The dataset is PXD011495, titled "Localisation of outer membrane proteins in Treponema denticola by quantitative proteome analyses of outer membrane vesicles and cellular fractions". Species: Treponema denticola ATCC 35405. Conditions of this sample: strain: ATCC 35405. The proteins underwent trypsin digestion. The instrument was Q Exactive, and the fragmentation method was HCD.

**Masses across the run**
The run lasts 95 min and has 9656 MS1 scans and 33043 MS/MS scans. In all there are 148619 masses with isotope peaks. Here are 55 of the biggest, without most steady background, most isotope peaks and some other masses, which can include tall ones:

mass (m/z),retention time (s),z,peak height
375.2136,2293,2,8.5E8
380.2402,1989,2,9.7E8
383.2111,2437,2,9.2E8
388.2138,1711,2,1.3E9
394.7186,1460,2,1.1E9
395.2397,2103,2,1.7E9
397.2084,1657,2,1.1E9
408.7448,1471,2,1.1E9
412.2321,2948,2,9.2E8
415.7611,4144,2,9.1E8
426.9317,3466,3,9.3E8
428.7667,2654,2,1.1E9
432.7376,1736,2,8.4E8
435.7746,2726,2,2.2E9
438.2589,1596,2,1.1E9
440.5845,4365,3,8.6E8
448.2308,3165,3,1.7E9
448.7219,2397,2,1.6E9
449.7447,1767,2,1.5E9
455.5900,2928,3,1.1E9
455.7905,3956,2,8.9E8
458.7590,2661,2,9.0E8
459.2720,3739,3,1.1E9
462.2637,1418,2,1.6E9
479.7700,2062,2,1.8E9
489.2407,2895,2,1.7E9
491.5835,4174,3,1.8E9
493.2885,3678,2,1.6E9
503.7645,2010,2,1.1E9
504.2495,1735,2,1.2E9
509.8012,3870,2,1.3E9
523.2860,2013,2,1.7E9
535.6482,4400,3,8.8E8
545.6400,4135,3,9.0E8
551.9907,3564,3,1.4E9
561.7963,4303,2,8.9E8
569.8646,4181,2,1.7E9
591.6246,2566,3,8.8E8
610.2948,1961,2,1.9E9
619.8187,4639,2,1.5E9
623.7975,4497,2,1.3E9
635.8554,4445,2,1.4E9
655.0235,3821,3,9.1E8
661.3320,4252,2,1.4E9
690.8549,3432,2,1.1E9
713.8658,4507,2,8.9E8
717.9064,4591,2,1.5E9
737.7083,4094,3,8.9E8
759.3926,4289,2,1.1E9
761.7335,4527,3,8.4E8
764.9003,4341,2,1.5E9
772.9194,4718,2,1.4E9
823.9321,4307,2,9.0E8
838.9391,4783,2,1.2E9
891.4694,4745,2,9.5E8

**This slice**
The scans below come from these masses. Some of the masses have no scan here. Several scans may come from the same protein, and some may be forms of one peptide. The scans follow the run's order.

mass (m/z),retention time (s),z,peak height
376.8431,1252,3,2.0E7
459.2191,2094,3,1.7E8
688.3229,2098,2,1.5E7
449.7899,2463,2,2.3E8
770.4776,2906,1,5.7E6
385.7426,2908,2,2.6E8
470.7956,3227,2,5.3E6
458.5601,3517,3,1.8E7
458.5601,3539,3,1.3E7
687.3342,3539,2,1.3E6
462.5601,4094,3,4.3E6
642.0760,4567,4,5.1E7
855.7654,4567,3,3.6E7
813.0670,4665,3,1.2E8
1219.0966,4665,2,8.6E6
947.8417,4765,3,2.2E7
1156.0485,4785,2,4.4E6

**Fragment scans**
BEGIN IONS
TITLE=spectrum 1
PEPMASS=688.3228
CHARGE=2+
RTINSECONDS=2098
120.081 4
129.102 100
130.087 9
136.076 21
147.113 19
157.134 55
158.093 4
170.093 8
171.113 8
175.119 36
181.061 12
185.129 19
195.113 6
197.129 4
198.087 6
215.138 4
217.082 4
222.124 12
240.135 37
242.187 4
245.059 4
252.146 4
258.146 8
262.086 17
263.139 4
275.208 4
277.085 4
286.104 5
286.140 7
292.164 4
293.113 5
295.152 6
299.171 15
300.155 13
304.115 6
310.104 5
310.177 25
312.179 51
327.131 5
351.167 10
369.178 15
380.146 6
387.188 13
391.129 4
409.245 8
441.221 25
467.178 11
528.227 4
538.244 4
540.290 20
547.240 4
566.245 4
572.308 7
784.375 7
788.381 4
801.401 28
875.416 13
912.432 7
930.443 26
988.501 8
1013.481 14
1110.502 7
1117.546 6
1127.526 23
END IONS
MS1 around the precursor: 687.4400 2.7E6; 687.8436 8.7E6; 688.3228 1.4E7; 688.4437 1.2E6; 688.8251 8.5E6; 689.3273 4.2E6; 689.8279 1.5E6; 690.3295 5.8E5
Top hit: AINM[+15.9949]ENFVEHR (high, 99%)
Labelled peaks:
* 120.081 = immonium F
* 157.134 = a2
* 158.093 = y1-NH3
* 175.119 = y1
* 185.129 = b2
* 295.152 = y2-NH3
* 299.171 = b3
* 312.179 = y2
* 391.129 = int NM[+15.9949]E
* 441.221 = y3
* 540.290 = y4
* 784.375 = y6-NH3
* 801.401 = y6
* 912.432 = y7-H2O
* 930.443 = y7
* 1013.481 = y8-CH4SO
* 1127.526 = y9-CH4SO

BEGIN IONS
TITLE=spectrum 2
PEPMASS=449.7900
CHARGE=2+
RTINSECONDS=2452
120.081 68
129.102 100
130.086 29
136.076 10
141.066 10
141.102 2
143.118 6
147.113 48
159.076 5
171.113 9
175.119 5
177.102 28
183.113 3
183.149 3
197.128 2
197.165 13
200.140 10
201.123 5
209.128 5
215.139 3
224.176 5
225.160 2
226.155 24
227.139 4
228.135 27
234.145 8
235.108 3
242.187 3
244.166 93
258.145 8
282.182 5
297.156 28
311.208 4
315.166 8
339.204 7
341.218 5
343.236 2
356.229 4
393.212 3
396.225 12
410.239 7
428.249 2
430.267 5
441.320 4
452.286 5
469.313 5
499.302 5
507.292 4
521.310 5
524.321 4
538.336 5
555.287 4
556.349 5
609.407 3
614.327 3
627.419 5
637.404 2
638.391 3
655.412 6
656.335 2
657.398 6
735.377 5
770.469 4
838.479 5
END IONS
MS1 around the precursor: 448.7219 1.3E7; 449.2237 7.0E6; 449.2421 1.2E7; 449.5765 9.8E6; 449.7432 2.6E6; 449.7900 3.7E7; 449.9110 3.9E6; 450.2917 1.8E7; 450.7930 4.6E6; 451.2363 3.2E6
Top hit: KLNLSVPK (high, 99%)
Labelled peaks:
* 129.102 = y1-H2O
* 130.086 = y1-NH3
* 147.113 = y1
* 224.176 = b2-H2O
* 225.160 = b2-NH3
* 226.155 = b4-H2O(2+)
* 227.139 = y2-NH3
* 242.187 = b2
* 244.166 = y2
* 297.156 = int NLS-H2O
* 315.166 = int NLS
* 339.204 = b3-NH3
* 341.218 = int LNL
* 343.236 = y3
* 356.229 = b3
* 428.249 = int LNLS
* 430.267 = y4
* 441.320 = a4
* 452.286 = b4-NH3
* 469.313 = b4
* 538.336 = b5-H2O
* 556.349 = b5
* 627.419 = a6
* 637.404 = b6-H2O
* 638.391 = b6-NH3
* 655.412 = b6
* 657.398 = y6
* 770.469 = y7

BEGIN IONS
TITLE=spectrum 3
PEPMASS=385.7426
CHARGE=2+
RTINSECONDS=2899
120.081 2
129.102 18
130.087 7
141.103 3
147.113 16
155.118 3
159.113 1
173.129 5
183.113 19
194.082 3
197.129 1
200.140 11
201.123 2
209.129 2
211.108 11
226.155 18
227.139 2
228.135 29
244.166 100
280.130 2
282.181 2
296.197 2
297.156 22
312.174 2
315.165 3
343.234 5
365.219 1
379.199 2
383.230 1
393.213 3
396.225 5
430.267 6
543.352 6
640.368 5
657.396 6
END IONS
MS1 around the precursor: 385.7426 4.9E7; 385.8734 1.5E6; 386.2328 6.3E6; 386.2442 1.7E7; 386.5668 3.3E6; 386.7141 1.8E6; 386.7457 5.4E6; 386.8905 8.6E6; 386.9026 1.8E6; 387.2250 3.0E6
Compared with scan 2, this peptide measures about 128.09 Da lighter. The peaks in common include that scan's y1, y2, y3, y4 and y6. Moved by the same mass: that scan's b3 to 228.135 (b2 here).
Top hit: LNLSVPK (high, 99%)
Labelled peaks:
* 129.102 = y1-H2O
* 130.087 = y1-NH3
* 147.113 = y1
* 173.129 = int LS-CO
* 183.113 = int LS-H2O
* 197.129 = int VP
* 200.140 = a2
* 201.123 = int LS
* 211.108 = b2-NH3
* 226.155 = y2-H2O
* 227.139 = y2-NH3
* 228.135 = b2
* 244.166 = y2
* 297.156 = int NLS-H2O
* 315.165 = int NLS
* 343.234 = y3
* 430.267 = y4
* 543.352 = y5
* 640.368 = y6-NH3
* 657.396 = y6

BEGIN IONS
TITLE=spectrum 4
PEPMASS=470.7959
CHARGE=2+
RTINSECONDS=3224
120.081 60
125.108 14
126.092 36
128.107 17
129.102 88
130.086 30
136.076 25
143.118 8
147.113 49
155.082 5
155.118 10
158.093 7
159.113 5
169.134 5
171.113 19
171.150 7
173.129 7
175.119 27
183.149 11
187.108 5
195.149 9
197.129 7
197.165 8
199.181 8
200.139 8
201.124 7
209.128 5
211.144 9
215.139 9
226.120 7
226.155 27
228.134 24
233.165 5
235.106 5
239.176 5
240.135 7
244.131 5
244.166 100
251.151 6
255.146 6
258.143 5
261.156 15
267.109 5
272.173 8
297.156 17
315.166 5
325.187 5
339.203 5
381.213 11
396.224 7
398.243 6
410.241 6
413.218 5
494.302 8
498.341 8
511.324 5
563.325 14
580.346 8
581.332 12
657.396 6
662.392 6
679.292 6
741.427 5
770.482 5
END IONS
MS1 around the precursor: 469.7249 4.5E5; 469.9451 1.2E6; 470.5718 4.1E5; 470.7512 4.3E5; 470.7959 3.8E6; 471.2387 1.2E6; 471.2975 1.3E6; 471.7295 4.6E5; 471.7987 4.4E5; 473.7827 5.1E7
Relative to scan 2, the neutral mass is about 42.01 Da heavier. The peaks in common include scan 2's y1, y2, y6 and y7. Shifted by that mass: that scan's b3 to 398.243, b4 to 511.324.
Top hit: [+42.0106]-KLNLSVPK (fairly high, 90%)
Labelled peaks:
* 129.102 = y1-H2O
* 130.086 = y1-NH3
* 143.118 = a1
* 147.113 = y1
* 171.113 = b1
* 226.155 = y2-H2O
* 244.166 = y2
* 297.156 = int NLS-H2O
* 315.166 = int NLS
* 381.213 = b3-NH3
* 398.243 = b3
* 494.302 = b4-NH3
* 511.324 = b4
* 580.346 = b5-H2O
* 581.332 = b5-NH3
* 657.396 = y6
* 770.482 = y7

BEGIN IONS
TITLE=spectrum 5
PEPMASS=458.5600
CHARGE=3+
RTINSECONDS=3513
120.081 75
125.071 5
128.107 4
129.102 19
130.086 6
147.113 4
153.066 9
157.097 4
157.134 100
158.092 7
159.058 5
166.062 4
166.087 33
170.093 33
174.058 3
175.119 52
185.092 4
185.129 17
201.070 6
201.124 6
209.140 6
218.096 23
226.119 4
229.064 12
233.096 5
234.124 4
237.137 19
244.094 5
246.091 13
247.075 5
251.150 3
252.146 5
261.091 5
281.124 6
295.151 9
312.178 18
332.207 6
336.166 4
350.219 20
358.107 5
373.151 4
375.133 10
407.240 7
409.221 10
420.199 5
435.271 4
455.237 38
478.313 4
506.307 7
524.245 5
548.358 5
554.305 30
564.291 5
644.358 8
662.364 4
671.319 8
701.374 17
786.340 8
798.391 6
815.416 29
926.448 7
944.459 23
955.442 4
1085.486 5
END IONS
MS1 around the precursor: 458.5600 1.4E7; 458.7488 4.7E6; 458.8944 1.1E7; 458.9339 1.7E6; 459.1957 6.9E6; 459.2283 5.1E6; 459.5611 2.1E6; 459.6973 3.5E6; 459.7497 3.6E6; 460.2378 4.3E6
Relative to scan 1, this peptide measures about 1.97 Da lighter. Shared peaks include that scan's b2, y1 and y2.
Top hit: AINMENFVE[+14.0157]HR (fairly high, 90%)
Labelled peaks:
* 120.081 = immonium F
* 157.134 = a2
* 158.092 = y1-NH3
* 175.119 = y1
* 185.129 = b2
* 218.096 = int NM-CO
* 233.096 = int ME-CO
* 244.094 = int EN
* 246.091 = int NM
* 261.091 = int ME
* 281.124 = int E[+14.0157]H
* 295.151 = y2-NH3
* 312.178 = y2
* 375.133 = int NME
* 455.237 = y3
* 554.305 = y4
* 701.374 = y5
* 798.391 = y6-NH3
* 815.416 = y6
* 926.448 = y7-H2O
* 944.459 = y7

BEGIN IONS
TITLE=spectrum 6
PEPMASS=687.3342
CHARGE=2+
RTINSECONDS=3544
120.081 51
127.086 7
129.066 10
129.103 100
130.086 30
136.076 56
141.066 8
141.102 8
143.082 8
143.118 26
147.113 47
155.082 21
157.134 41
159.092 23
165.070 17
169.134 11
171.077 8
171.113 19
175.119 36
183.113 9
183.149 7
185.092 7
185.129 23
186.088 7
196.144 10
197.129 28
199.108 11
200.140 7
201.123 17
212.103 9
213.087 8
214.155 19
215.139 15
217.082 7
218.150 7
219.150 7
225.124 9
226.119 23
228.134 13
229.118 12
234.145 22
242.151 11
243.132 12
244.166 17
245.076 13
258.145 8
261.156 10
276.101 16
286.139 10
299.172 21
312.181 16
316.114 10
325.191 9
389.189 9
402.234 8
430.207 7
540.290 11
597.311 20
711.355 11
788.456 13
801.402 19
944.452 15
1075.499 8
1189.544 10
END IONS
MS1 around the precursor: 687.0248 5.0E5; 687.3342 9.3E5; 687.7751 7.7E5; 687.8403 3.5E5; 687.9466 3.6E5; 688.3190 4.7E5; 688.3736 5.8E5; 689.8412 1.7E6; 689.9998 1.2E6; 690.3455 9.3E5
The same neutral mass as scan 5, in a different charge state. A modification may sit on another residue here, which would move the fragments between the two sites. The peaks in common include scan 5's b2, y1, y2 and y7.
Top hit: AINME[+14.0157]NFVEHR (fairly high, 90%)
Labelled peaks:
* 120.081 = immonium F
* 157.134 = a2
* 175.119 = y1
* 185.129 = b2
* 299.172 = b3
* 312.181 = y2
* 430.207 = b4
* 540.290 = y4
* 801.402 = y6
* 944.452 = y7
* 1075.499 = y8
* 1189.544 = y9

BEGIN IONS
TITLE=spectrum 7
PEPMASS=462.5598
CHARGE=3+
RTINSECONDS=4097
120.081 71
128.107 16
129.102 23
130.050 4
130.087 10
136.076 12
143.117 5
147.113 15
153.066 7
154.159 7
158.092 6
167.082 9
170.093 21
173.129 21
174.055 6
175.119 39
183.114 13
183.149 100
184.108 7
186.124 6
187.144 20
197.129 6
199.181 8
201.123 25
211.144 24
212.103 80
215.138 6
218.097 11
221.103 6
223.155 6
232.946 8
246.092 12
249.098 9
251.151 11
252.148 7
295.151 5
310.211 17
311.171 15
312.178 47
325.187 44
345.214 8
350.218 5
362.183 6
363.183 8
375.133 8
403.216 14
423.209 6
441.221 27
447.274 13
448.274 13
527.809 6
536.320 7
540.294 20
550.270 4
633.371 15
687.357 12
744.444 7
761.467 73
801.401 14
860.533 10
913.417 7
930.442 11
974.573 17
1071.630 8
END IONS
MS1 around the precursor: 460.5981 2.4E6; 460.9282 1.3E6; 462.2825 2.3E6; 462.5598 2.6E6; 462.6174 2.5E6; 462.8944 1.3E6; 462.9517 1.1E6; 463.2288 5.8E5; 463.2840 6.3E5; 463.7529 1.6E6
Against scan 1, the neutral mass is about 10.03 Da heavier. Shared peaks include that scan's y1, y2, y3, y4, y6 and y7.
Top hit: [+26.0157]-AINMENFVEHR (fairly high, 85%)
Labelled peaks:
* 120.081 = immonium F
* 158.092 = y1-NH3
* 175.119 = y1
* 183.149 = a2
* 211.144 = b2
* 218.097 = int NM-CO
* 246.092 = int NM
* 295.151 = y2-NH3
* 312.178 = y2
* 325.187 = b3
* 375.133 = int NME
* 423.209 = y3-H2O
* 441.221 = y3
* 540.294 = y4
* 687.357 = y5
* 801.401 = y6
* 913.417 = y7-NH3
* 930.442 = y7

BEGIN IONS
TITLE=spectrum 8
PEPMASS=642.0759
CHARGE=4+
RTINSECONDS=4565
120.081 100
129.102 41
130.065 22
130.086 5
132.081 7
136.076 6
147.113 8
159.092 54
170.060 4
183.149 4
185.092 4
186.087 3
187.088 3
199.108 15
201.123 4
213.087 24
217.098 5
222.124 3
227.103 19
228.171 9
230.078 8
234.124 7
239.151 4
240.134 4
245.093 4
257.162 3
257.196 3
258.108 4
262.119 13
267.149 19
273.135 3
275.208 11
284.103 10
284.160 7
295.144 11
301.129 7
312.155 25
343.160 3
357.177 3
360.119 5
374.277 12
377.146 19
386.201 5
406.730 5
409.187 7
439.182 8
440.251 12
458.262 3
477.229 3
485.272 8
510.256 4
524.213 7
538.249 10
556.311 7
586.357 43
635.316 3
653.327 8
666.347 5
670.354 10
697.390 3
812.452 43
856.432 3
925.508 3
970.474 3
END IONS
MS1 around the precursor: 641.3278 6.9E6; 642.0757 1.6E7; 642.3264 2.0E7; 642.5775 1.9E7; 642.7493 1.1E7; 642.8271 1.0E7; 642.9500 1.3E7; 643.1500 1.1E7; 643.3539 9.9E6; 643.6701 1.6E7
Top hit: KQEVANWNFFFNDIPEPDVKK (high, 99%)
Labelled peaks:
* 120.081 = b2-H2O(2+)
* 129.102 = y1-H2O
* 130.086 = y1-NH3
* 147.113 = y1
* 159.092 = immonium W
* 185.092 = b3-NH3(2+)
* 186.087 = int AN
* 199.108 = int PE-CO
* 213.087 = int PD
* 227.103 = int PE
* 228.171 = int VK
* 230.078 = int ND
* 234.124 = int NF-CO
* 239.151 = b2-H2O
* 240.134 = b2-NH3
* 257.162 = b2
* 257.196 = y2-H2O
* 258.108 = int QE
* 262.119 = int NF
* 267.149 = int FF-CO
* 273.135 = int NW-CO
* 275.208 = y2
* 295.144 = int FF
* 301.129 = int NW
* 312.155 = int PDV
* 343.160 = int NDI
* 357.177 = int QEV
* 374.277 = y3
* 377.146 = int FND
* 386.201 = b3
* 406.730 = y7(2+)
* 409.187 = int NFF
* 439.182 = int PEPD
* 440.251 = int PDVK
* 477.229 = b8-NH3(2+)
* 485.272 = b4
* 524.213 = int FFND
* 538.249 = int PEPDV
* 556.311 = b5
* 586.357 = y5
* 653.327 = b6-NH3
* 666.347 = int PEPDVK
* 670.354 = b6
* 697.390 = y6-H2O
* 812.452 = y7
* 856.432 = b7
* 970.474 = b8

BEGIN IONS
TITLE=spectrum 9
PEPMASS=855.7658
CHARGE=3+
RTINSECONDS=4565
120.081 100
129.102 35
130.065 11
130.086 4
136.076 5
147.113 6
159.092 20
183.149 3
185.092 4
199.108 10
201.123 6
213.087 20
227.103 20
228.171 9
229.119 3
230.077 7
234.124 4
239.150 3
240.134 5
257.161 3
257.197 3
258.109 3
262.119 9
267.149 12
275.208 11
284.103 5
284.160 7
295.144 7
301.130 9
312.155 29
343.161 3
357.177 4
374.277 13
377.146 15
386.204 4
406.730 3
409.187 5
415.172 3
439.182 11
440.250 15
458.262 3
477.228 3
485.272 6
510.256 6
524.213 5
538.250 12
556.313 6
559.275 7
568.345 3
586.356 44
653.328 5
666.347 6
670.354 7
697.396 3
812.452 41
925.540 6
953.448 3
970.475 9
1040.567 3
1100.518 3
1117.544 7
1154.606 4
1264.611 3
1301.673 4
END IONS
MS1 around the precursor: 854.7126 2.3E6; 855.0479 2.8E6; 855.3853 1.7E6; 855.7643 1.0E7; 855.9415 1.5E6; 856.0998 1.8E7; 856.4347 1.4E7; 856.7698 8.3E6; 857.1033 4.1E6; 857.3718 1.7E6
Same neutral mass as scan 8, at another charge and at about the same time. Recurring here: that scan's b6, b8, y1, y2, y3, y5, y7 and y7(2+).
Top hit: KQEVANWNFFFNDIPEPDVKK (high, 99%)
Labelled peaks:
* 120.081 = b2-H2O(2+)
* 129.102 = y1-H2O
* 130.086 = y1-NH3
* 147.113 = y1
* 159.092 = immonium W
* 185.092 = b3-NH3(2+)
* 199.108 = int PE-CO
* 201.123 = int EV-CO
* 213.087 = int PD
* 227.103 = int PE
* 228.171 = int VK
* 229.119 = int EV
* 230.077 = int ND
* 234.124 = int NF-CO
* 239.150 = b2-H2O
* 240.134 = b2-NH3
* 257.161 = b2
* 257.197 = y2-H2O
* 258.109 = int QE
* 262.119 = int NF
* 267.149 = int FF-CO
* 275.208 = y2
* 295.144 = int FF
* 301.130 = int NW
* 312.155 = int PDV
* 343.161 = int NDI
* 357.177 = int QEV
* 374.277 = y3
* 377.146 = int FND
* 386.204 = b3
* 406.730 = y7(2+)
* 409.187 = int NFF
* 415.172 = int NWN
* 439.182 = int PEPD
* 440.250 = int PDVK
* 477.228 = b8-NH3(2+)
* 485.272 = b4
* 524.213 = int FFND
* 538.250 = int PEPDV
* 556.313 = b5
* 559.275 = b9(2+)
* 568.345 = y5-H2O
* 586.356 = y5
* 653.328 = b6-NH3
* 666.347 = int PEPDVK
* 670.354 = b6
* 697.396 = y6-H2O
* 812.452 = y7
* 925.540 = y8
* 953.448 = b8-NH3
* 970.475 = b8
* 1040.567 = y9
* 1100.518 = b9-NH3
* 1117.544 = b9
* 1154.606 = y10
* 1264.611 = b10
* 1301.673 = y11

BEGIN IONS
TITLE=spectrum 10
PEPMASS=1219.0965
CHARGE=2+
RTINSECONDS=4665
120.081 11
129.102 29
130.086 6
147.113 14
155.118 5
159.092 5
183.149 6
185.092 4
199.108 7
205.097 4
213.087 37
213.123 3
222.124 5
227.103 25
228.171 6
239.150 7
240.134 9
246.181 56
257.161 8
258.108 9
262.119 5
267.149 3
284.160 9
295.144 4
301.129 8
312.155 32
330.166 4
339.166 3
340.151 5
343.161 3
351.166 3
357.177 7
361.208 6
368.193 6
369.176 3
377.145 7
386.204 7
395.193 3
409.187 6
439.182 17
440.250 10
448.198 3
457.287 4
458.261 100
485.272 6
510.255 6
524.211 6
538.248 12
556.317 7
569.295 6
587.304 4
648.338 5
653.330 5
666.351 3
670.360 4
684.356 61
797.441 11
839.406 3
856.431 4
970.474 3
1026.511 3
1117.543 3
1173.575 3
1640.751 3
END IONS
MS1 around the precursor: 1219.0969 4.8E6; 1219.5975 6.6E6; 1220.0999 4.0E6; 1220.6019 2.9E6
Against scan 8, the neutral mass is about 128.10 Da lighter. The peaks in common include that scan's b2, b3, b4, b7, b8 and y1. Moved by the same mass: scan 8's y3 to 246.181 (y2 here), y5 to 458.261 (y4 here), y7 to 684.356 (y6 here).
Top hit: KQEVANWNFFFNDIPEPDVK (high, 99%)
Labelled peaks:
* 120.081 = immonium F
* 129.102 = y1-H2O
* 130.086 = y1-NH3
* 147.113 = y1
* 159.092 = immonium W
* 185.092 = int PD-CO
* 199.108 = int PE-CO
* 213.087 = int PD
* 227.103 = int PE
* 228.171 = y2-H2O
* 239.150 = b2-H2O
* 240.134 = b2-NH3
* 246.181 = y2
* 257.161 = b2
* 258.108 = int QE
* 262.119 = int NF
* 267.149 = int FF-CO
* 295.144 = int FF
* 301.129 = int NW
* 312.155 = int PDV
* 339.166 = int QEV-H2O
* 343.161 = int NDI
* 357.177 = int QEV
* 361.208 = y3
* 368.193 = b3-H2O
* 369.176 = b3-NH3
* 377.145 = int FND
* 386.204 = b3
* 409.187 = int NFF
* 439.182 = int PEPD
* 440.250 = y4-H2O
* 448.198 = int WNF
* 458.261 = y4
* 485.272 = b4
* 524.211 = int FFND
* 538.248 = int PEPDV
* 569.295 = y5-H2O
* 587.304 = y5
* 653.330 = b6-NH3
* 666.351 = y6-H2O
* 684.356 = y6
* 797.441 = y7
* 839.406 = b7-NH3
* 856.431 = b7
* 970.474 = b8
* 1026.511 = y9
* 1117.543 = b9
* 1173.575 = y10
* 1640.751 = b13

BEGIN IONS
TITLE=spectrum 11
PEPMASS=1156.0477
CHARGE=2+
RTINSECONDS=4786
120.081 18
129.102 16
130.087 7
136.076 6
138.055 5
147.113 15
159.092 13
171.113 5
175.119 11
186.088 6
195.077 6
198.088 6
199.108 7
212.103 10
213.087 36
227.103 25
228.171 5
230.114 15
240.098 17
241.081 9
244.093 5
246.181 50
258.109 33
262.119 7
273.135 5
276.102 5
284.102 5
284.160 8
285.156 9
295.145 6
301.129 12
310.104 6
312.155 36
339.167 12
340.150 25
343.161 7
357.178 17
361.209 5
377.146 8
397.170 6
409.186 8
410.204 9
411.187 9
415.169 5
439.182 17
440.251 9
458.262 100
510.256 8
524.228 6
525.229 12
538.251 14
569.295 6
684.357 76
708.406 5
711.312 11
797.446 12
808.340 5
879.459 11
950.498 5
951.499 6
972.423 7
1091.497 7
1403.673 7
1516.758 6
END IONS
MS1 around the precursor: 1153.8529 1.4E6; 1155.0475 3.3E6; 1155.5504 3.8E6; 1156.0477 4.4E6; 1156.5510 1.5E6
Top hit: QEVANWNFFFNDIPEPDVK selected as M+2 (very low, 35%) / QEVANWN[+0.9840]FFFNDIPEPDVK selected as M+1 (very low, 20%) / QEVAN[+0.9840]WNFFFNDIPEPDVK selected as M+1 (very low, 20%) / QEVANWNFFFN[+0.9840]DIPEPDVK selected as M+1 (very low, 10%)
A deamidated peptide is hard to tell from a heavier isotope of the unmodified one.
Labelled peaks, assuming the first:
* 120.081 = immonium F
* 129.102 = y1-H2O
* 130.087 = y1-NH3
* 147.113 = y1
* 159.092 = immonium W
* 171.113 = int VA
* 186.088 = int AN
* 199.108 = int PE-CO
* 213.087 = int PD
* 227.103 = int PE
* 228.171 = y2-H2O
* 230.114 = a2
* 240.098 = b2-H2O
* 241.081 = b2-NH3
* 246.181 = y2
* 258.109 = b2
* 262.119 = int NF
* 273.135 = int NW-CO
* 285.156 = int VAN
* 295.145 = int FF
* 301.129 = int NW
* 312.155 = int PDV
* 339.167 = b3-H2O
* 340.150 = b3-NH3
* 343.161 = int NDI
* 357.178 = b3
* 361.209 = y3
* 377.146 = int FND
* 409.186 = int NFF
* 410.204 = b4-H2O
* 411.187 = b4-NH3
* 439.182 = int PEPD
* 440.251 = y4-H2O
* 458.262 = y4
* 525.229 = b5-NH3
* 538.251 = int PEPDV
* 569.295 = y5-H2O
* 684.357 = y6
* 711.312 = b6-NH3
* 797.446 = y7
* 972.423 = b8-NH3

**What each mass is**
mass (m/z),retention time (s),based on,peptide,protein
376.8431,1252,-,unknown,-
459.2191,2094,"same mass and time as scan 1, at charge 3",AINM[+15.9949]ENFVEHR,Pyruvate ferredoxin/flavodoxin oxidoreductase family protein (Q73PY0)
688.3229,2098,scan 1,AINM[+15.9949]ENFVEHR,Pyruvate ferredoxin/flavodoxin oxidoreductase family protein (Q73PY0)
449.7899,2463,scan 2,KLNLSVPK,Pyruvate ferredoxin/flavodoxin oxidoreductase family protein (Q73PY0)
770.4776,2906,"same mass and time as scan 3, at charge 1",LNLSVPK,Pyruvate ferredoxin/flavodoxin oxidoreductase family protein (Q73PY0)
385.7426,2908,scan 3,LNLSVPK,Pyruvate ferredoxin/flavodoxin oxidoreductase family protein (Q73PY0)
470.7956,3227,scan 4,[+42.0106]-KLNLSVPK,Pyruvate ferredoxin/flavodoxin oxidoreductase family protein (Q73PY0)
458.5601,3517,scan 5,AINMENFVE[+14.0157]HR,Pyruvate ferredoxin/flavodoxin oxidoreductase family protein (Q73PY0)
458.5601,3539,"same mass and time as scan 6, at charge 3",AINME[+14.0157]NFVEHR,Pyruvate ferredoxin/flavodoxin oxidoreductase family protein (Q73PY0)
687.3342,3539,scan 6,AINME[+14.0157]NFVEHR,Pyruvate ferredoxin/flavodoxin oxidoreductase family protein (Q73PY0)
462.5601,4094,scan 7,[+26.0157]-AINMENFVEHR,Pyruvate ferredoxin/flavodoxin oxidoreductase family protein (Q73PY0)
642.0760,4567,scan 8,KQEVANWNFFFNDIPEPDVKK,Pyruvate ferredoxin/flavodoxin oxidoreductase family protein (Q73PY0)
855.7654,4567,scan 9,KQEVANWNFFFNDIPEPDVKK,Pyruvate ferredoxin/flavodoxin oxidoreductase family protein (Q73PY0)
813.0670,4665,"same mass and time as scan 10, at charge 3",KQEVANWNFFFNDIPEPDVK,Pyruvate ferredoxin/flavodoxin oxidoreductase family protein (Q73PY0)
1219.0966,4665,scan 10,KQEVANWNFFFNDIPEPDVK,Pyruvate ferredoxin/flavodoxin oxidoreductase family protein (Q73PY0)
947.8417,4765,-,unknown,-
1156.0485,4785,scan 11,QEVANWNFFFNDIPEPDVK selected as M+2 (uncertain),Pyruvate ferredoxin/flavodoxin oxidoreductase family protein (Q73PY0)

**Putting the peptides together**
- Scans 1, 2, 3, 4, 5, 6, 7, 8, 9, 10 and 11: 6 peptides of Pyruvate ferredoxin/flavodoxin oxidoreductase family protein (TDE_0665, Q73PY0). These scans cover residues 775-813 of its 1186 residues.